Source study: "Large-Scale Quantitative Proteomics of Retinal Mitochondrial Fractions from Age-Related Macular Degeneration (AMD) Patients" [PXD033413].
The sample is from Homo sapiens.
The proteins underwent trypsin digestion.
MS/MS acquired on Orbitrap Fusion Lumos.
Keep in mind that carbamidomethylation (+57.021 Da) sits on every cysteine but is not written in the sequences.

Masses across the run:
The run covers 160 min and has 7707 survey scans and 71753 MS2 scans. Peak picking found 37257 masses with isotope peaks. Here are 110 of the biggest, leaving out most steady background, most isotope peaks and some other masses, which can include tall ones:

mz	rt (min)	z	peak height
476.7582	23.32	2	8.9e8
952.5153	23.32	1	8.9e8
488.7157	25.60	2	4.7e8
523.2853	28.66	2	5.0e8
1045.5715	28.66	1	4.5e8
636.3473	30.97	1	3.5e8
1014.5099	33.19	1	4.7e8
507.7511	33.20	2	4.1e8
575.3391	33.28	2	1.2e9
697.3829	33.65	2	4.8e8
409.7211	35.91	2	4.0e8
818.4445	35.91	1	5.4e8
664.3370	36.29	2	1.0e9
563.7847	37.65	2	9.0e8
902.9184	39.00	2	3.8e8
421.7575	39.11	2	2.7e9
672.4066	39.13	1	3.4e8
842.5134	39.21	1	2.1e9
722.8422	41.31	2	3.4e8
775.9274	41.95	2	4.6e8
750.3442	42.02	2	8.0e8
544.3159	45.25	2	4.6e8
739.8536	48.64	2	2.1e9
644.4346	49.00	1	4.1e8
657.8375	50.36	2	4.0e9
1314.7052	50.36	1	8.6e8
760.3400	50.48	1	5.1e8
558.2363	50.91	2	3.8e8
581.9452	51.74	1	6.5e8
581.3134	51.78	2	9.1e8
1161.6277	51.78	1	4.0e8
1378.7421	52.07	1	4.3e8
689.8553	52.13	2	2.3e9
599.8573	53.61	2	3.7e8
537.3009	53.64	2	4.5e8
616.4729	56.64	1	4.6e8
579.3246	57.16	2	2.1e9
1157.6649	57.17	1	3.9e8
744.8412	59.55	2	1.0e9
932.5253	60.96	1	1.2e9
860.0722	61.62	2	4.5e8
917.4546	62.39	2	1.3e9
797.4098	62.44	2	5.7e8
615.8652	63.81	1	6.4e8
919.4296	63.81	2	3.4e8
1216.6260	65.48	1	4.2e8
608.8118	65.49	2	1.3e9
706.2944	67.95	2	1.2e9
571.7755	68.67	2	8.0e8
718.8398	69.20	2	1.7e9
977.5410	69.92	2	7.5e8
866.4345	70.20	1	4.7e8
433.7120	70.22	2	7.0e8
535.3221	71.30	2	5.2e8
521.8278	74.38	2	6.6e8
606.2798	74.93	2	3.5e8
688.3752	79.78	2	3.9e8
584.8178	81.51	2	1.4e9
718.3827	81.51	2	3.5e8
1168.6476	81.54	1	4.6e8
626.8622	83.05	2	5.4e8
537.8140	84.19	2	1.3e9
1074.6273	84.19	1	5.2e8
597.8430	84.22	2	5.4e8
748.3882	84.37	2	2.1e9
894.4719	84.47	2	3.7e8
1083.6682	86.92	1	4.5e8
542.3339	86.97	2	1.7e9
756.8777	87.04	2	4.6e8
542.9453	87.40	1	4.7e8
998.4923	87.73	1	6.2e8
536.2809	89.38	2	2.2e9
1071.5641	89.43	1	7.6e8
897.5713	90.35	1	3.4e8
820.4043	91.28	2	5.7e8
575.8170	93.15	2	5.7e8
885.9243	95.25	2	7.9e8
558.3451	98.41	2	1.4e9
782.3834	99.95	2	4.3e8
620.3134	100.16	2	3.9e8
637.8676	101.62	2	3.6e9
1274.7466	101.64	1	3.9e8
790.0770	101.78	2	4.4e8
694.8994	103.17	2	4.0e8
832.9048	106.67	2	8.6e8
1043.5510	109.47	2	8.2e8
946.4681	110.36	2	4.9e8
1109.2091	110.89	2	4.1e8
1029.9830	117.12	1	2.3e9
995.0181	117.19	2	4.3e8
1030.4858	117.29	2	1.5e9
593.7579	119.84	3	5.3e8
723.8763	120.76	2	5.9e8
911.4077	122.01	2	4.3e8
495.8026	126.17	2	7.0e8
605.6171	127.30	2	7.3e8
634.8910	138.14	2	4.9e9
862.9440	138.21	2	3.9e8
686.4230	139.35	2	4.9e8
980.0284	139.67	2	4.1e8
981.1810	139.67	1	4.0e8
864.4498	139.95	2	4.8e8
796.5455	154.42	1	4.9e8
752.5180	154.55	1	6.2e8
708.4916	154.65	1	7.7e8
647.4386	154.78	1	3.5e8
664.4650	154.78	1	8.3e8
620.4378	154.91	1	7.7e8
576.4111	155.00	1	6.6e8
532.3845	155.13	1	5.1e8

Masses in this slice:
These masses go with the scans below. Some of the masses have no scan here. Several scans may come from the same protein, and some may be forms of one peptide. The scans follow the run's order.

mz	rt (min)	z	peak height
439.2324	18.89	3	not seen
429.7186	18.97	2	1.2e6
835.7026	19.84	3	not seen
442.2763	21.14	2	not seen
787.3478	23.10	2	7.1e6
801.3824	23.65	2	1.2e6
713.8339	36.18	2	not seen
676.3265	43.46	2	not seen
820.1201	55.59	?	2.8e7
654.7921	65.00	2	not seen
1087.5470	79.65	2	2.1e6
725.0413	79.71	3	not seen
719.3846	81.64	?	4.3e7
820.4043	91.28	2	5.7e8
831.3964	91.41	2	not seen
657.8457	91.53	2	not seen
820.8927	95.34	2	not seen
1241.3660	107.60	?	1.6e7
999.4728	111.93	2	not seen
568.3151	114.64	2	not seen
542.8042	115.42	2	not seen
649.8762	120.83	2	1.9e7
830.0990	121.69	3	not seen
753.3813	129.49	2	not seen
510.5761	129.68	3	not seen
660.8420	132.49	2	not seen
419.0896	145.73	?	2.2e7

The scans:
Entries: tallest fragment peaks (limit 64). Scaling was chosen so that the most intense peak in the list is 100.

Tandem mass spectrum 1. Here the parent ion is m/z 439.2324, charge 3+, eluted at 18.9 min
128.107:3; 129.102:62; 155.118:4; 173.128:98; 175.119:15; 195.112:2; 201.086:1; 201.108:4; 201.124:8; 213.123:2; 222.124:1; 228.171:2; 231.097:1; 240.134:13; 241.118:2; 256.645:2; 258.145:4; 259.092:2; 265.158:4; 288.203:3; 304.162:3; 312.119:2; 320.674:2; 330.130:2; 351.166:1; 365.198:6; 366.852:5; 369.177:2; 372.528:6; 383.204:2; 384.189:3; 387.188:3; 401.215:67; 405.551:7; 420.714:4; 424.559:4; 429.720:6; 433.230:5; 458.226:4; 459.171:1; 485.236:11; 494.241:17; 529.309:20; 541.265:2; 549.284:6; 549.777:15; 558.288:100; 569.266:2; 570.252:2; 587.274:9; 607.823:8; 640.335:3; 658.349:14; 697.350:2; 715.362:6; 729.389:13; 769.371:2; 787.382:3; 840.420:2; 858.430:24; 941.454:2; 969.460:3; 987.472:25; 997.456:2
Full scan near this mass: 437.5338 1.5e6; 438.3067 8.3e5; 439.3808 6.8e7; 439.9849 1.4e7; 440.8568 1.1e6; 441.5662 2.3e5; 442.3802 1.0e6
Assignment: TVKEEAEKPER 99%
From: Glucosidase 2 subunit beta (PRKCSH, P14314)
Peak assignments: a2 (173.128) | y1 (175.119) | int EA (201.086) | y3++ (201.108) | b2 (201.124) | int VK (228.171) | int EE-CO (231.097) | int KE-H2O (240.134) | y4-NH3++ (256.645) | int KE (258.145) | int EE (259.092) | y4++ (265.158) | y2 (304.162) | int EEA-H2O (312.119) | int EEA (330.130) | y6++ (365.198) | int KEE-H2O (369.177) | y9+++ (372.528) | y3-H2O (383.204) | y3-NH3 (384.189) | int KEE (387.188) | y3 (401.215) | y10+++ (405.551) | y7-H2O++ (420.714) | y7++ (429.720) | precursor-H2O+++ (433.230) | int KEEA (458.226) | int EEAE (459.171) | y8-H2O++ (485.236) | y8++ (494.241) | y4 (529.309) | y9-H2O++ (549.284) | y9-NH3++ (549.777) | y9++ (558.288) | y10++ (607.823) | b6-H2O (640.335) | precursor++ (658.349) | y6 (729.389) | b7-H2O (769.371) | b7 (787.382) | y7-H2O (840.420) | y7 (858.430) | y8-H2O (969.460) | y8 (987.472)

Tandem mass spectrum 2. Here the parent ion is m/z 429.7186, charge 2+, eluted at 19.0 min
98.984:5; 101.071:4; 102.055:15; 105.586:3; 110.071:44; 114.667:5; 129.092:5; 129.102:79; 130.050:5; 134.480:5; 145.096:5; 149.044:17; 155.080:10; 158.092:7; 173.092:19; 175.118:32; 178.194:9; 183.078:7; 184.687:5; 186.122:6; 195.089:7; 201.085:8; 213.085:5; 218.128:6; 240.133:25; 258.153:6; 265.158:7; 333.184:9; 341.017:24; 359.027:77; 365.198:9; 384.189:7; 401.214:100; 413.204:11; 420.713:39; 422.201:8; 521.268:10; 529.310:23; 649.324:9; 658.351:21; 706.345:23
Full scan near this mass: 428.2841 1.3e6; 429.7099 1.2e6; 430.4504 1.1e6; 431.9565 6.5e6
Relative to scan 1, this peptide measures about 457.25 Da lighter. Shared peaks include scan 1's y1, y3, y4, y4++ and y6++.
Assignment: EAEKPER 99%
From: Glucosidase 2 subunit beta (PRKCSH, P14314)
Peak assignments: a1 (102.055) | y1-NH3 (158.092) | a2 (173.092) | y1 (175.118) | b2-H2O (183.078) | b2 (201.085) | y4++ (265.158) | y6++ (365.198) | y3-NH3 (384.189) | y3 (401.214) | precursor-H2O++ (420.713) | y4 (529.310) | y5 (658.351)

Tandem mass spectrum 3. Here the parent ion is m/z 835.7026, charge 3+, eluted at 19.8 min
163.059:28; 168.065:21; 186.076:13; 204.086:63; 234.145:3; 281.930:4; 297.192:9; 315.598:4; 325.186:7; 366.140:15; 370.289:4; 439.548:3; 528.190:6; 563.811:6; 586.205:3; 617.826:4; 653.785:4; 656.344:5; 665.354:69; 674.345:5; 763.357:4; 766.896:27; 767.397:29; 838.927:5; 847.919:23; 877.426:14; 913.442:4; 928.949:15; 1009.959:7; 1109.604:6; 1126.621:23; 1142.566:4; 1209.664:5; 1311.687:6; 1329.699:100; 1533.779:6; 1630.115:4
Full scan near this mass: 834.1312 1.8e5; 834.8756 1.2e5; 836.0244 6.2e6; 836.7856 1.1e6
Assignment: GPGIKPN[Glycan:HexNAc2Hex6]QTSK 90%
From: N-acetylglucosamine-6-sulfatase (GNS, P15586)
Peak assignments: HexNAc-2H2O oxonium (168.065) | HexNAc-H2O oxonium (186.076) | HexNAc oxonium (204.086) | y2 (234.145) | a4 (297.192) | b4 (325.186) | HexHexNAc oxonium (366.140) | Hex2HexNAc oxonium (528.190) | Y0++ (563.811) | y6-H2O (656.344) | Y1++ (665.354) | y6 (674.345) | Y2++ (766.896) | Y2++ isotope (767.397) | Y3++ (847.919) | Y4++ (928.949) | Y5++ (1009.959) | Y0 (1126.621) | Y1 (1329.699)

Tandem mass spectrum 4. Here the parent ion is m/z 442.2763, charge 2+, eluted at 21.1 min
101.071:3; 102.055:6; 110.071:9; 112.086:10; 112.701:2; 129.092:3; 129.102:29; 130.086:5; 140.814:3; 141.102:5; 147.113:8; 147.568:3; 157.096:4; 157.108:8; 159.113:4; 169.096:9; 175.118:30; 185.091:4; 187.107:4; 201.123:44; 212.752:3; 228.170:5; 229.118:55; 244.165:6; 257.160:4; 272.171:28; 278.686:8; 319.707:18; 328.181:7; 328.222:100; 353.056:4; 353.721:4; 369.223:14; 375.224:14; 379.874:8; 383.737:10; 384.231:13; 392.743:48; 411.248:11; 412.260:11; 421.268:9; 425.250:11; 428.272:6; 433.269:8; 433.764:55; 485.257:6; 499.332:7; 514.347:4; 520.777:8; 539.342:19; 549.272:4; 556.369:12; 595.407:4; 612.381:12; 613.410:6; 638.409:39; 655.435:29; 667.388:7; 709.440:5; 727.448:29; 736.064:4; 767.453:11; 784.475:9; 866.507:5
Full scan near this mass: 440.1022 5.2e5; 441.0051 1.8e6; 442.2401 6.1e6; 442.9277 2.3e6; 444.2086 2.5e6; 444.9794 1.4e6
Assignment: VEVKRPR 99%
From: Glucosidase 2 subunit beta (PRKCSH, P14314)
Peak assignments: imm(E) (102.055) | imm(R-NH3) (112.086) | y1-H2O (157.108) | y1 (175.118) | a2 (201.123) | int VK (228.170) | b2 (229.118) | y2 (272.171) | y4++ (278.686) | y5-NH3++ (319.707) | b3 (328.181) | y5++ (328.222) | y6-H2O++ (383.737) | y6-NH3++ (384.231) | y6++ (392.743) | y3-NH3 (411.248) | y3 (428.272) | precursor-H2O++ (433.269) | precursor-NH3++ (433.764) | y4-NH3 (539.342) | y4 (556.369) | b5 (612.381) | y5-NH3 (638.409) | y5 (655.435) | b6 (709.440) | y6-NH3 (767.453) | y6 (784.475)

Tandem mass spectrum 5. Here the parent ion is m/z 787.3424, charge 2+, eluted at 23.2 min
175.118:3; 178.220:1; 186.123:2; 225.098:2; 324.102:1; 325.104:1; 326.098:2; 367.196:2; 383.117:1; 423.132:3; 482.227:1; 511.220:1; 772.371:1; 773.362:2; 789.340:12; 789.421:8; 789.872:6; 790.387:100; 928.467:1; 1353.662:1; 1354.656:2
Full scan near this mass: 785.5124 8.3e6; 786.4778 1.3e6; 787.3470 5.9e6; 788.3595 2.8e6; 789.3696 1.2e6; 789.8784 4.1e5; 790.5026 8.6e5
Assignment: SLGSAMKDCPYCGK 50% or anything else 50%
From: Zinc finger protein 536 (ZNF536, O15090), if the peptide is right
Peak assignments: y2-H2O (186.123) | int YC (324.102) | b8-H2O (772.371) | b8-NH3 (773.362) | b8 (790.387)

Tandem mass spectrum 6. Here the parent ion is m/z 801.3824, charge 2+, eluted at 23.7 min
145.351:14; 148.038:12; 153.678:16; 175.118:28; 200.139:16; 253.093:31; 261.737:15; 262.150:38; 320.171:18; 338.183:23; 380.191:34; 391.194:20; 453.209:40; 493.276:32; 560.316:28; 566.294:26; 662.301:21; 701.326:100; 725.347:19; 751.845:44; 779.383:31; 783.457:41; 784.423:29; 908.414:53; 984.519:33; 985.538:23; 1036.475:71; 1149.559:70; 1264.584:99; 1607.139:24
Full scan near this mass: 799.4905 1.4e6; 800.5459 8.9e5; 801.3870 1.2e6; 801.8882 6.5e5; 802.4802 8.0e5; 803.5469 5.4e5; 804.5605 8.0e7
Assignment: VTHDLQEMKEESR 99%
From: Solute carrier family 2, facilitated glucose transporter member 1 (SLC2A1, P11166)
Peak assignments: y1 (175.118) | int HD (253.093) | y2 (262.150) | b3-H2O (320.171) | b3 (338.183) | y3 (391.194) | b4 (453.209) | b5 (566.294) | b11-NH3++ (662.301) | y11++ (701.326) | y12++ (751.845) | y7 (908.414) | y8 (1036.475) | y9 (1149.559) | y10 (1264.584)

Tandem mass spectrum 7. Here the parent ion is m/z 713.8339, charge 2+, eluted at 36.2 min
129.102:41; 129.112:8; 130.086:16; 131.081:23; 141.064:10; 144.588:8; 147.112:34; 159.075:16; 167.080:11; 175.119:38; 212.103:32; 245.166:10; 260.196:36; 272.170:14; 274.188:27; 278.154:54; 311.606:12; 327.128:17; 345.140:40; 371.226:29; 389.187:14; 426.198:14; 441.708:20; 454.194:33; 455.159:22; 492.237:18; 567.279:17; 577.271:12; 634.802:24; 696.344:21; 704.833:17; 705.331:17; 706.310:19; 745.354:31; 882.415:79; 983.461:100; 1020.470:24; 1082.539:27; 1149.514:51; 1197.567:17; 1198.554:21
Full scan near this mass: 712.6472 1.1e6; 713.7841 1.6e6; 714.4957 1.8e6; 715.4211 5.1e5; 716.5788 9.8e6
Assignment: GTADVTHD[Dehydrated]LQEMK 80% or GTADVTHDLQE[Dehydrated]MK 5%
From: Solute carrier family 2, facilitated glucose transporter member 1 (SLC2A1, P11166)
Peak assignments under the best match: y1-H2O (129.102) | y1-NH3 (130.086) | a2 (131.081) | b2-H2O (141.064) | y1 (147.112) | b2 (159.075) | b3-H2O (212.103) | y2 (278.154) | b4-H2O (327.128) | b4 (345.140) | y3-H2O (389.187) | b5-H2O (426.198) | y7++ (441.708) | y8++ (492.237) | y11++ (634.802) | precursor-H2O++ (704.833) | precursor-NH3++ (705.331) | y6 (745.354) | y7 (882.415) | y8 (983.461) | b10 (1020.470) | y9 (1082.539) | b11 (1149.514) | y10 (1197.567)

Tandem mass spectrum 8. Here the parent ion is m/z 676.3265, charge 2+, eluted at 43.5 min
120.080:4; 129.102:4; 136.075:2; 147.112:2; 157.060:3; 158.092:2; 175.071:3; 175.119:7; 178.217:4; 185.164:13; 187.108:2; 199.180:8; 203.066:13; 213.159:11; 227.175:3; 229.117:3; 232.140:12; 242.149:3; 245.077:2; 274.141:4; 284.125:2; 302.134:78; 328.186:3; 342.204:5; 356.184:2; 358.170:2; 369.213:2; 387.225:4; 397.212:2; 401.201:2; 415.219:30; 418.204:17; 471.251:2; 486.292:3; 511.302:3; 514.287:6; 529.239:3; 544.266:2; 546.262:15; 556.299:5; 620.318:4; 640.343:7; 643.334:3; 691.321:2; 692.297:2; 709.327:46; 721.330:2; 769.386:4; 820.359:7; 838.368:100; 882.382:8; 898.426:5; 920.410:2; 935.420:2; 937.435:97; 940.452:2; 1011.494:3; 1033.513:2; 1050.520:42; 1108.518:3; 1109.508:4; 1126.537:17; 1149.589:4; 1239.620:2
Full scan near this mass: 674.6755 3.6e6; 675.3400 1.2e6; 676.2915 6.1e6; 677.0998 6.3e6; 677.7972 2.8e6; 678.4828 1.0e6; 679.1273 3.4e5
Assignment: SDVLVEYQGEGR 99%
From: N-acetylglucosamine-6-sulfatase (GNS, P15586)
Peak assignments: imm(Y) (136.075) | y1-NH3 (158.092) | a2 (175.071) | y1 (175.119) | int VL-CO (185.164) | b2 (203.066) | int VL (213.159) | int VE (229.117) | y2 (232.140) | a3 (274.141) | b3-H2O (284.125) | b3 (302.134) | int DVL (328.186) | a4 (387.225) | b4-H2O (397.212) | b4 (415.219) | y4 (418.204) | a5 (486.292) | b5 (514.287) | y5-NH3 (529.239) | y5 (546.262) | b6 (643.334) | y6-H2O (691.321) | y6-NH3 (692.297) | y6 (709.327) | y7-H2O (820.359) | y7 (838.368) | y8-NH3 (920.410) | y8 (937.435) | y9 (1050.520) | y10 (1149.589)
Likely also present: ILDEIEEHNIK [z=2] - y1 (147.112) | b2 (227.175) | b3 (342.204) | y4 (511.302) | y5 (640.343) | y6 (769.386) | y9 (1126.537) | y10 (1239.620)

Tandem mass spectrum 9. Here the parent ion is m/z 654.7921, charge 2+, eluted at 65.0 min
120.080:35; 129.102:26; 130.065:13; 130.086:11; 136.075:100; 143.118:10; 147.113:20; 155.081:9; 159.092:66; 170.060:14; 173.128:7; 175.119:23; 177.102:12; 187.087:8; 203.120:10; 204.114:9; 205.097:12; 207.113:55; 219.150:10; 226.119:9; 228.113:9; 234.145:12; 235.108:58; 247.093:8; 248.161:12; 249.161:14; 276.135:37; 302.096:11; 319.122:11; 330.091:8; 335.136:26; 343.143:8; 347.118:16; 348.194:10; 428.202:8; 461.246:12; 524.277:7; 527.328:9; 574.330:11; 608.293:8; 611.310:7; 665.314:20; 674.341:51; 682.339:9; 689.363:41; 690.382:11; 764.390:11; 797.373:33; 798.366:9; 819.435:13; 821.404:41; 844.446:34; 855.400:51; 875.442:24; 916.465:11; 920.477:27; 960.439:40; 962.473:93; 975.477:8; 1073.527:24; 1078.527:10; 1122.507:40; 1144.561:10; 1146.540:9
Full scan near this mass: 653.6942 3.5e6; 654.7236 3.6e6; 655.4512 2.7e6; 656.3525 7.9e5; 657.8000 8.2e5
Assignment: WCSWS[Formyl]LSQAR 90%
From: Amino acid transporter heavy chain SLC3A2 (SLC3A2, P08195)
Peak assignments: imm(W) (159.092) | y1 (175.119) | a2 (319.122) | b2 (347.118) | y4 (461.246) | y5 (574.330) | y6 (689.363) | y7 (875.442) | y8 (962.473) | y9 (1122.507)

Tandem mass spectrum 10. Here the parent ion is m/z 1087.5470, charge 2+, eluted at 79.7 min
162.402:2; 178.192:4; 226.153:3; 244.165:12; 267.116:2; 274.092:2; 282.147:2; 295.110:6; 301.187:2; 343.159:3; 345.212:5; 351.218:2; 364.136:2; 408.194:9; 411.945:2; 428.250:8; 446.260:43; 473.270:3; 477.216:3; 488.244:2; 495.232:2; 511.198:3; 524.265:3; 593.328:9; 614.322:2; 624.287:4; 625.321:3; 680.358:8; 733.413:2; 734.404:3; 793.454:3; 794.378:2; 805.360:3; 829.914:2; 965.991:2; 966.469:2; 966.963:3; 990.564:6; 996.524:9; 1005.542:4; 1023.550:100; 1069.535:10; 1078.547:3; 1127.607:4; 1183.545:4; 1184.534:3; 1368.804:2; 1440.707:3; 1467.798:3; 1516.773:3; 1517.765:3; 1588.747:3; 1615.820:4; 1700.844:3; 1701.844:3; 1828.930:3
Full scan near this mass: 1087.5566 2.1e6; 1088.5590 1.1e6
Assignment: LKGEMMDLQ[Deamidated]HGSLFLQTPK 95%
From: L-lactate dehydrogenase B chain (LDHB, P07195)
Peak assignments: y2-H2O (226.153) | y2 (244.165) | y3 (345.212) | b4 (428.250) | y4 (473.270) | y6 (733.413) | b7 (805.360) | b17++ (965.991) | y17++ (966.963) | y9 (990.564) | precursor-H2O++ (1078.547) | y10 (1127.607) | b10 (1184.534) | b14 (1588.747) | y14 (1615.820) | b15 (1701.844)

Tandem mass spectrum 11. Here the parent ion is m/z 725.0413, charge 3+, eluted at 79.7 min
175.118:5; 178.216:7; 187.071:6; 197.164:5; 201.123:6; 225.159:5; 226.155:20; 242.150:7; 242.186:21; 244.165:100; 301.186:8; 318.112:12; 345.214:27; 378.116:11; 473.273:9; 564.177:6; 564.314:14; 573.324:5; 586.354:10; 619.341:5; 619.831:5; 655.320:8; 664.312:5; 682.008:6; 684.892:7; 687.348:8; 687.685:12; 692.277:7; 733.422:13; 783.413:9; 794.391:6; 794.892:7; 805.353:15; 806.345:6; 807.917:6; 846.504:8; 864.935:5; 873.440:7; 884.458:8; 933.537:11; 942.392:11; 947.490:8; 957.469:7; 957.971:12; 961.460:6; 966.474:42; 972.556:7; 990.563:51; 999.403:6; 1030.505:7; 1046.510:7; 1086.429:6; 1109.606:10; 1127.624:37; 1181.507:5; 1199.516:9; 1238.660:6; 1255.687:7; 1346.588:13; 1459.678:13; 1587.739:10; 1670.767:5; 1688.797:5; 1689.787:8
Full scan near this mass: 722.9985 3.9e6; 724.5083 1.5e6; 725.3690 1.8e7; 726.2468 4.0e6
Against scan 10, the neutral mass is about 0.98 Da lighter. Shared peaks include that scan's b7, y2, y3, y4, y6, y9 and y10. Moved by the same mass, divided by the ion's charge: scan 10's b14 to 1587.739, y17++ to 966.474.
Assignment: LKGEMMDLQHGSLFLQTPK 99%
From: L-lactate dehydrogenase B chain (LDHB, P07195)
Peak assignments: int GE (187.071) | int SL (201.123) | b2-NH3 (225.159) | y2-H2O (226.155) | int LQ (242.150) | b2 (242.186) | y2 (244.165) | int GEM (318.112) | y3 (345.214) | int MMD (378.116) | y4 (473.273) | y10++ (564.314) | y5 (586.354) | y11-H2O++ (619.341) | y11-NH3++ (619.831) | b12++ (664.312) | y12++ (684.892) | y18+++ (687.348) | y18+++ isotope (687.685) | y6 (733.422) | b14++ (794.391) | b14++ isotope (794.892) | b7 (805.353) | y14++ (807.917) | y7 (846.504) | y15-NH3++ (864.935) | y15++ (873.440) | y8 (933.537) | y17-H2O++ (957.469) | y17-NH3++ (957.971) | y17++ (966.474) | y9-H2O (972.556) | y9 (990.563) | y18++ (1030.505) | b9 (1046.510) | y10-H2O (1109.606) | y10 (1127.624) | y11-NH3 (1238.660) | y11 (1255.687) | b14 (1587.739)

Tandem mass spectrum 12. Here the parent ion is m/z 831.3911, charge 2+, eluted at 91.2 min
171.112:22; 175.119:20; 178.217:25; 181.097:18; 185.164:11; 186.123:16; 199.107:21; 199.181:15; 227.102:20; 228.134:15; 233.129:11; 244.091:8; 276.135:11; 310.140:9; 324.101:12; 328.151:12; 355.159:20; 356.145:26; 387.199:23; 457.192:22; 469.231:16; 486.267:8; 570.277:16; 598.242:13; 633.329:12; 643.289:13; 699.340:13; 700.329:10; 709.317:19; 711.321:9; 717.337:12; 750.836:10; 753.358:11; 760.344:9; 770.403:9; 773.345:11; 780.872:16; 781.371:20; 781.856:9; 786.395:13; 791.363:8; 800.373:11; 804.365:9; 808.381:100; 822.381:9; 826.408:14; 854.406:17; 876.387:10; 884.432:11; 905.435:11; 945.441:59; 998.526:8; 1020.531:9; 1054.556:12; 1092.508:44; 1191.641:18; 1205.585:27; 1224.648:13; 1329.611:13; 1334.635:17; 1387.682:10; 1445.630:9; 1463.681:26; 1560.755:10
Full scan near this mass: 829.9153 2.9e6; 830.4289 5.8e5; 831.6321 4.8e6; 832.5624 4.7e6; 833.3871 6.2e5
Assignment: TPEELFHPLGADSQV and a sodium ion in place of a proton (+21.982 Da), position not fixed by the fragments 90%
From: Solute carrier family 2, facilitated glucose transporter member 1 (SLC2A1, P11166)
Peak assignments: a2 (171.112) | b2-H2O (181.097) | b2 (199.107) | int PE (227.102) | y2-H2O (228.134) | b3-H2O (310.140) | b3 (328.151) | int PEE (356.145) | b4 (457.192) | int PEEL (469.231) | b5 (570.277) | y6 (598.242) | b6-H2O (699.340) | y7 (711.321) | b6 (717.337) | int PEELFH (753.358) | y14++ (780.872) | y14++ isotope (781.371) | y8-NH3 (791.363) | y8 (808.381) | precursor-H2O++ (822.381) | a7 (826.408) | b7 (854.406) | y9 (945.441) | y10 (1092.508) | y11 (1205.585) | b12 (1329.611) | y12 (1334.635) | y13 (1463.681)

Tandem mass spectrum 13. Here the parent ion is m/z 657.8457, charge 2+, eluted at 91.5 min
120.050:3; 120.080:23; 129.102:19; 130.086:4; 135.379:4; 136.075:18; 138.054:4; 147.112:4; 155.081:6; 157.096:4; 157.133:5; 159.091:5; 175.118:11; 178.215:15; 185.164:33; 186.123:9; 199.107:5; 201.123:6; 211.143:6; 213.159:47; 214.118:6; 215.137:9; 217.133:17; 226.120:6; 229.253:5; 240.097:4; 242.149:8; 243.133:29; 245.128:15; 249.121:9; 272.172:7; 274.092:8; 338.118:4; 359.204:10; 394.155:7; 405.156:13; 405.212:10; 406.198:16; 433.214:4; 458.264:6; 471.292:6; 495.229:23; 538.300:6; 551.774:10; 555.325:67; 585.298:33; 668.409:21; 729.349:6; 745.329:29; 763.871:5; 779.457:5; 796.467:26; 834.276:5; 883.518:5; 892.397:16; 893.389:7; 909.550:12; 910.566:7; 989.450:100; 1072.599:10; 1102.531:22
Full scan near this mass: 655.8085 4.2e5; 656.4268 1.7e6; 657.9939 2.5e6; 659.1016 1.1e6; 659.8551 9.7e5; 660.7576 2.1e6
Assignment: IVLPFCPESPR 99%
From: Solute carrier family 2, facilitated glucose transporter member 1 (SLC2A1, P11166)
Peak assignments: imm(F) (120.080) | y1 (175.118) | a2 (185.164) | int LP (211.143) | b2 (213.159) | int PF-CO (217.133) | int PF (245.128) | y2 (272.172) | y3 (359.204) | int PFC (405.156) | y8++ (495.229) | y9++ (551.774) | y5 (585.298) | y6 (745.329) | y7 (892.397) | y8 (989.450) | y9 (1102.531)

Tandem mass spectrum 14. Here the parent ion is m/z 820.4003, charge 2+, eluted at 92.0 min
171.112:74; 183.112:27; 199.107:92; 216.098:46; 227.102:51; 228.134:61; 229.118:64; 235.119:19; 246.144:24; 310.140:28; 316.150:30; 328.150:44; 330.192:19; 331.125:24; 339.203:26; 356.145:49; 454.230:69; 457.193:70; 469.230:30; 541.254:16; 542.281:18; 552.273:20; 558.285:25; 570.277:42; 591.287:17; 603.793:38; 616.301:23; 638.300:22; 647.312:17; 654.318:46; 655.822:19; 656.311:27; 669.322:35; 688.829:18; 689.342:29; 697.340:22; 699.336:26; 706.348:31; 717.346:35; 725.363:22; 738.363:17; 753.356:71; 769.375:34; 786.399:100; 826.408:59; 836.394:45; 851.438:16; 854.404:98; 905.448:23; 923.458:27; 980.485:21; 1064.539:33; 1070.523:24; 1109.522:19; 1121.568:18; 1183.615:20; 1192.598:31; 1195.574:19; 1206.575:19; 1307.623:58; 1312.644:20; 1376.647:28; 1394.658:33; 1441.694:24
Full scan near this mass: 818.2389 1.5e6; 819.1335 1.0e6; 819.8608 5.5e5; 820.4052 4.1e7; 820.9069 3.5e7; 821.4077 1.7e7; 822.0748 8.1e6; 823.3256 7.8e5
Against scan 12, the neutral mass is about 21.98 Da lighter. Recurring here: scan 12's b2, b3, b4, b5, b6 and b7. Moved by the same mass: scan 12's b12 to 1307.623, y7 to 689.342, y8 to 786.399, y9 to 923.458, y10 to 1070.523.
Assignment: TPEELFHPLGADSQV 98%
From: Solute carrier family 2, facilitated glucose transporter member 1 (SLC2A1, P11166)
Peak assignments: a2 (171.112) | b2 (199.107) | int SQ (216.098) | int PE (227.102) | y2-H2O (228.134) | y2-NH3 (229.118) | int HP (235.119) | y2 (246.144) | b3-H2O (310.140) | y3-NH3 (316.150) | b3 (328.150) | int DSQ (331.125) | int PLGA (339.203) | int PEE (356.145) | int PLGAD (454.230) | b4 (457.193) | int PEEL (469.230) | a5 (542.281) | b5 (570.277) | int PEELF (616.301) | b12++ (654.318) | b13-H2O++ (688.829) | y7 (689.342) | b6-H2O (699.336) | b6 (717.346) | b14-NH3++ (753.356) | y8-NH3 (769.375) | y8 (786.399) | a7 (826.408) | b7-H2O (836.394) | b7 (854.404) | y9-H2O (905.448) | y9 (923.458) | b9 (1064.539) | y10 (1070.523) | b10 (1121.568) | y11 (1183.615) | b11 (1192.598) | b12 (1307.623) | y12 (1312.644) | b13-H2O (1376.647) | b13 (1394.658) | y13 (1441.694)

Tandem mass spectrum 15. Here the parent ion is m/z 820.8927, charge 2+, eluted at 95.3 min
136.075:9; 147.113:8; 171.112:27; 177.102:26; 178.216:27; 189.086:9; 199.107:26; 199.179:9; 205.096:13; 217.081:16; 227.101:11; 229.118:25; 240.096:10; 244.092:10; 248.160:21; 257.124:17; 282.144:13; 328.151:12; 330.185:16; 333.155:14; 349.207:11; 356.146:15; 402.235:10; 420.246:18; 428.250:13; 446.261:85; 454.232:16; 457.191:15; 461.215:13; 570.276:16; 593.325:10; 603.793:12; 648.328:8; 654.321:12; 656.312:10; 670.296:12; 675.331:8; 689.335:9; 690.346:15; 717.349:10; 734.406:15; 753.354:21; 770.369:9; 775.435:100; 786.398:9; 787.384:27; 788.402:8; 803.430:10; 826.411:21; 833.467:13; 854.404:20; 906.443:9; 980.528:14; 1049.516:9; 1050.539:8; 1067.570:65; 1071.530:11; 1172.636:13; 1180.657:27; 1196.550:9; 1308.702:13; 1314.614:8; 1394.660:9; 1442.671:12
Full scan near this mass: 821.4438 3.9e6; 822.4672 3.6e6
Against scan 14, the neutral mass is about 0.98 Da heavier. The peaks in common include that scan's b2, b3, b4, b5, b6, b7, b12++ and b13. Moved by the same mass: that scan's y8 to 787.384, y13 to 1442.671.
Assignment: TPEELFHPLGADSQ[Deamidated]V 98%
From: Solute carrier family 2, facilitated glucose transporter member 1 (SLC2A1, P11166)
Peak assignments: a2 (171.112) | b2 (199.107) | y2-H2O (229.118) | int GAD (244.092) | b3 (328.151) | int PEE (356.146) | int PLGAD (454.232) | b4 (457.191) | b5 (570.276) | b12++ (654.321) | b6 (717.349) | b14-H2O++ (753.354) | y14++ (770.369) | y8 (787.384) | a7 (826.411) | b7 (854.404) | y9-H2O (906.443) | b13 (1394.660) | y13 (1442.671)

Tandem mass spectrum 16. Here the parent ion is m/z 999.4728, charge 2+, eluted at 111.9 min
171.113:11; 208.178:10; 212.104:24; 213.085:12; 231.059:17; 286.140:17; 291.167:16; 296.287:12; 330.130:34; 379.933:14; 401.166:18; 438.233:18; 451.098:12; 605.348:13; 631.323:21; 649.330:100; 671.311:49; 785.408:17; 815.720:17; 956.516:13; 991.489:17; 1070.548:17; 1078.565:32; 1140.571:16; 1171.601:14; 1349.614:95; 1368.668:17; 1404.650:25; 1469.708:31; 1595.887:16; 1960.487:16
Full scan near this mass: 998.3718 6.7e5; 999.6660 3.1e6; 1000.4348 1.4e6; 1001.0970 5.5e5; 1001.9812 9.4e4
Assignment: DDVAQTDLLQIDPNFGSK plus a sodium ion in place of a proton (+21.982 Da), site not determined 90%
From: Amino acid transporter heavy chain SLC3A2 (SLC3A2, P08195)
Peak assignments: int VA (171.113) | int PN (212.104) | b2 (231.059) | int DVA (286.140) | y3 (291.167) | b3 (330.130) | b4 (401.166) | y4 (438.233) | y6-H2O (631.323) | y6 (649.330) | y10 (1140.571) | b12 (1349.614) | y12 (1368.668) | y13 (1469.708)

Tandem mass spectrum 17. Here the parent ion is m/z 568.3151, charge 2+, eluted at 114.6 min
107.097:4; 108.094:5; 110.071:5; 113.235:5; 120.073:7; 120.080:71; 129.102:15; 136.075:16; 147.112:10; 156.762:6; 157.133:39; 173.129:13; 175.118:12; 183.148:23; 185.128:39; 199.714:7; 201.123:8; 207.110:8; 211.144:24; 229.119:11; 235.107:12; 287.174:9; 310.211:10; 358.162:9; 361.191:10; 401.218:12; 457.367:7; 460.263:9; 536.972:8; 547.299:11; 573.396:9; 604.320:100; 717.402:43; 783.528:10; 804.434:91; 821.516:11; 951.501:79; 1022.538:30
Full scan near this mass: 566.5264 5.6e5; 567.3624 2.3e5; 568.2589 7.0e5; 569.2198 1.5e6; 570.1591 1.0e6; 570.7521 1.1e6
Assignment: LAFSLGSVWR 99%
From: Retinal dehydrogenase 2 (ALDH1A2, O94788)
Peak assignments: imm(F) (120.080) | a2 (157.133) | int SL-CO (173.129) | y1 (175.118) | b2 (185.128) | int SL (201.123) | int FS-CO (207.110) | int FS (235.107) | b4-H2O (401.218) | y3 (460.263) | y4 (547.299) | y5 (604.320) | y6 (717.402) | y7 (804.434) | y8 (951.501) | y9 (1022.538)

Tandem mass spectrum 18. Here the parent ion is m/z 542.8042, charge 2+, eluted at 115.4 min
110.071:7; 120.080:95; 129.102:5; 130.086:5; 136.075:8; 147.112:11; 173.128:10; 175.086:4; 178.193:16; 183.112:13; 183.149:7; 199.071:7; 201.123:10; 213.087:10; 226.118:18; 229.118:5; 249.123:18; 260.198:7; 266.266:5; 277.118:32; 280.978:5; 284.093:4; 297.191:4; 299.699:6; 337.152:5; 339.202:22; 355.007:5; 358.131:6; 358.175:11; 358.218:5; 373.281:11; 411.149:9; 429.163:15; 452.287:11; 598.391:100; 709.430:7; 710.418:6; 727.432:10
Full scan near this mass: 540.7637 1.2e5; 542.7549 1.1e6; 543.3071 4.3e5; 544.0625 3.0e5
Assignment: [Gln->pyro-Glu]-QVFEPQLLK 99%
From: Cytochrome P450 7B1 (CYP7B1, O75881)
Peak assignments: imm(F) (120.080) | y1-H2O (129.102) | y1-NH3 (130.086) | y1 (147.112) | a2 (183.112) | int PQ (226.118) | int FE-CO (249.123) | y2 (260.198) | int FE (277.118) | y5++ (299.699) | int PQL (339.202) | b3 (358.175) | y3 (373.281) | int PQLL (452.287) | y5 (598.391) | y6 (727.432)

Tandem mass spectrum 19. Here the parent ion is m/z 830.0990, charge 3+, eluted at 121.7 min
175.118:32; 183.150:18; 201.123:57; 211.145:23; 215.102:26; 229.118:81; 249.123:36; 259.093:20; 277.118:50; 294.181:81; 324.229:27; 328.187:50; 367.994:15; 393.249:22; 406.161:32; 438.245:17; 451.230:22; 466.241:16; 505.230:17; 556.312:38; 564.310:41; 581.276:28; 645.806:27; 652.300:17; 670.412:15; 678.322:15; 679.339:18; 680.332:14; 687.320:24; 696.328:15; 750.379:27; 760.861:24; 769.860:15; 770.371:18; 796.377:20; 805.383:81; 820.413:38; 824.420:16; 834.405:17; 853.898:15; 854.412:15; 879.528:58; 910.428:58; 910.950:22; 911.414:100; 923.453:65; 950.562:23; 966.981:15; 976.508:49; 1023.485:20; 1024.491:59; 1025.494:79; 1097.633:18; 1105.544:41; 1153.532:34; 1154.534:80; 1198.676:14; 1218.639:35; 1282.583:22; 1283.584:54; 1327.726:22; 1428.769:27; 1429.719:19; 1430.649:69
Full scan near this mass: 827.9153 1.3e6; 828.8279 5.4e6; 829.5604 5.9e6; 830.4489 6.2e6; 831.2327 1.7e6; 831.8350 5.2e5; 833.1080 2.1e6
Assignment: TGLGHDASIAHTETFAPILYVFK 99%
From: Alpha-aminoadipic semialdehyde dehydrogenase (ALDH7A1, P49419)
Peak assignments: y2 (294.181) | y3 (393.249) | a5 (438.245) | b5 (466.241) | y4 (556.312) | b6 (581.276) | b13++ (645.806) | b7 (652.300) | b14-H2O++ (687.320) | b14++ (696.328) | b15-H2O++ (760.861) | b15++ (769.860) | b16-H2O++ (796.377) | b16++ (805.383) | precursor-NH3+++ (824.420) | b9-H2O (834.405) | b17++ (853.898) | y7 (879.528) | b10 (923.453) | y8 (950.562) | b19++ (966.981) | y9 (1097.633) | y10 (1198.676) | y11 (1327.726) | y12 (1428.769)

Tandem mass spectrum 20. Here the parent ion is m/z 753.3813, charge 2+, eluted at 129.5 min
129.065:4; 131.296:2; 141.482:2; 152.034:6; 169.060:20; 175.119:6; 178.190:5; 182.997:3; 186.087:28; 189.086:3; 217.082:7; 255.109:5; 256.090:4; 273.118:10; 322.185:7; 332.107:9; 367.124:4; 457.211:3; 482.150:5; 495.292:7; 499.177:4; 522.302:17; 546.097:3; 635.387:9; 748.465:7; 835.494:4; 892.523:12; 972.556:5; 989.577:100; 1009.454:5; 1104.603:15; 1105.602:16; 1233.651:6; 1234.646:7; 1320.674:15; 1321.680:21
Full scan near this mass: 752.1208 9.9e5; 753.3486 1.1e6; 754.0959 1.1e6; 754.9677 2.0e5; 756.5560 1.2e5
Assignment: GQSEDPGSLLSLFR 99%
From: Amino acid transporter heavy chain SLC3A2 (SLC3A2, P08195)
Peak assignments: b2-NH3 (169.060) | y1 (175.119) | b2 (186.087) | int SE-CO (189.086) | int SE (217.082) | b3-H2O (255.109) | b3-NH3 (256.090) | b3 (273.118) | y2 (322.185) | int SED (332.107) | y9++ (495.292) | b5-H2O (499.177) | y4 (522.302) | y5 (635.387) | y6 (748.465) | y7 (835.494) | y8 (892.523) | y9-NH3 (972.556) | y9 (989.577) | y10 (1104.603) | y10 isotope (1105.602) | y11 (1233.651) | y11 isotope (1234.646) | y12 (1320.674) | y12 isotope (1321.680)

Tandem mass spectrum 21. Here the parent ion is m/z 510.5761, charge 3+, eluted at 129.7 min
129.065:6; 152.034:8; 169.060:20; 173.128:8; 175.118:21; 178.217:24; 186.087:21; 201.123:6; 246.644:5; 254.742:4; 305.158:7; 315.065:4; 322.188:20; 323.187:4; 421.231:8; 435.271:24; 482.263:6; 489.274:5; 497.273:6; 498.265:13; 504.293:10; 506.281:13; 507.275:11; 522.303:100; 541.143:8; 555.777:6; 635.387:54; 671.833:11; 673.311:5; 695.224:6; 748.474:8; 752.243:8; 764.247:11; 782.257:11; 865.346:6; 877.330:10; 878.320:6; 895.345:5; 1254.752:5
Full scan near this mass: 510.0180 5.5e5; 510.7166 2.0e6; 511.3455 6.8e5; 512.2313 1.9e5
Relative to scan 20, this peptide measures about 23.96 Da heavier. Recurring here: that scan's b2, y1, y2, y4, y5 and y6.
Assignment: GQSEDPGSLLSLFR with an aluminium ion in place of three protons (+23.958 Da) (unlocalised) 90%
From: Amino acid transporter heavy chain SLC3A2 (SLC3A2, P08195)
Peak assignments: b2-NH3 (169.060) | int SL-CO (173.128) | y1 (175.118) | b2 (186.087) | int SL (201.123) | y2-NH3 (305.158) | y2 (322.188) | y3 (435.271) | y4-H2O (504.293) | y4 (522.303) | b5 (541.143) | y5 (635.387) | b7 (695.224) | y6 (748.474) | b8-H2O (764.247) | b8 (782.257) | b9-H2O (877.330) | b9-NH3 (878.320) | b9 (895.345)

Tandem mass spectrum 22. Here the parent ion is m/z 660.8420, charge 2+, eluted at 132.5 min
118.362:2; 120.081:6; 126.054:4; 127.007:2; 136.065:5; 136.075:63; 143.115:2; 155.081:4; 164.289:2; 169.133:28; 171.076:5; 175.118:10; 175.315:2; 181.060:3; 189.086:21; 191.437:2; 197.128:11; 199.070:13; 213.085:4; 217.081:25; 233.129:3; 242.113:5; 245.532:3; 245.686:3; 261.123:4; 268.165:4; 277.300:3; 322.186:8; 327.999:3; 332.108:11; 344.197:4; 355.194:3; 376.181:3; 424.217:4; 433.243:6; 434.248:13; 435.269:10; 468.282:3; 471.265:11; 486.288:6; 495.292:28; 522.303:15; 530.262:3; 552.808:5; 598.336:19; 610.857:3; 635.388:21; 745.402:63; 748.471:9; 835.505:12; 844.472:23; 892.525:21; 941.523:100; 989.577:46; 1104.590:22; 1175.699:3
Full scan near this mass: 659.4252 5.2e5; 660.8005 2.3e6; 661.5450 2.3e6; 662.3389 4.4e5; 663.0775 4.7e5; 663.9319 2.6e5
Relative to scan 20, this peptide measures about 185.08 Da lighter. The peaks in common include that scan's y4, y5, y6, y7, y8, y9, y9++ and y10.
Assignment: SEDPGSLLSLFR 99%
From: Amino acid transporter heavy chain SLC3A2 (SLC3A2, P08195)
Peak assignments: imm(F) (120.081) | int PG (155.081) | y1 (175.118) | a2 (189.086) | b2-H2O (199.070) | int DP (213.085) | b2 (217.081) | int PGS (242.113) | y2 (322.186) | b3 (332.108) | y3 (435.269) | int PGSLL (468.282) | y9-H2O++ (486.288) | y9++ (495.292) | y4 (522.303) | y10++ (552.808) | y5 (635.388) | y6 (748.471) | y7 (835.505) | y8 (892.525) | y9 (989.577) | y10 (1104.590)

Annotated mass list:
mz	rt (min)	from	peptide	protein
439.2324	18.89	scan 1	TVKEEAEKPER	PRKCSH
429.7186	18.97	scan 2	EAEKPER	PRKCSH
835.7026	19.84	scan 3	GPGIKPN[Glycan:HexNAc2Hex6]QTSK	GNS
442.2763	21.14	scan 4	VEVKRPR	PRKCSH
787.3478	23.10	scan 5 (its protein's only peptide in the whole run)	SLGSAMKDCPYCGK (uncertain)	ZNF536, if the peptide is right (rests on one peptide)
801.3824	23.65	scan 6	VTHDLQEMKEESR	SLC2A1
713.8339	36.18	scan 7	GTADVTHD[Dehydrated]LQEMK (site uncertain)	SLC2A1
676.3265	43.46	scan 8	SDVLVEYQGEGR	GNS
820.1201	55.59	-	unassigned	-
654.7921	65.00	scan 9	WCSWS[Formyl]LSQAR	SLC3A2
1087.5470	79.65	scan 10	LKGEMMDLQ[Deamidated]HGSLFLQTPK	LDHB
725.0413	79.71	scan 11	LKGEMMDLQHGSLFLQTPK	LDHB
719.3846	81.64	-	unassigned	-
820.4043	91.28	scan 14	TPEELFHPLGADSQV	SLC2A1
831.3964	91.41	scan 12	TPEELFHPLGADSQV plus a sodium ion in place of a proton (+21.982 Da), site not determined	SLC2A1
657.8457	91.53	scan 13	IVLPFCPESPR	SLC2A1
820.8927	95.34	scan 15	TPEELFHPLGADSQ[Deamidated]V	SLC2A1
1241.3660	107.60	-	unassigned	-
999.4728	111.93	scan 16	DDVAQTDLLQIDPNFGSK + a sodium ion in place of a proton (+21.982 Da) (site open)	SLC3A2
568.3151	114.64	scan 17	LAFSLGSVWR	ALDH1A2
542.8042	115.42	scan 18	[Gln->pyro-Glu]-QVFEPQLLK	CYP7B1
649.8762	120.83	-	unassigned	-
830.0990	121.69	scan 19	TGLGHDASIAHTETFAPILYVFK	ALDH7A1
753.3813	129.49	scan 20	GQSEDPGSLLSLFR	SLC3A2
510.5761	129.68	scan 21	GQSEDPGSLLSLFR and an aluminium ion in place of three protons (+23.958 Da), position not fixed by the fragments	SLC3A2
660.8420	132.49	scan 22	SEDPGSLLSLFR	SLC3A2
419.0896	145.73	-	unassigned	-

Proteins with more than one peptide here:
- Scans 1, 2 and 4: 3 peptides of Glucosidase 2 subunit beta (PRKCSH, P14314). These scans cover residues 15-21 and 178-188 of its 528 residues.
- Scans 3 and 8: 2 peptides of N-acetylglucosamine-6-sulfatase (GNS, P15586). These scans cover residues 356-366 and 410-421 of its 552 residues.
- Scans 6, 7, 12, 13, 14 and 15: 4 peptides of Solute carrier family 2, facilitated glucose transporter member 1 (SLC2A1, P11166). These scans cover residues 202-212, 233-249 and 478-492 of its 492 residues.
- Scans 9, 16, 20, 21 and 22: 4 peptides of Amino acid transporter heavy chain SLC3A2 (SLC3A2, P08195). These scans cover residues 270-287, 430-439 and 511-524 of its 630 residues.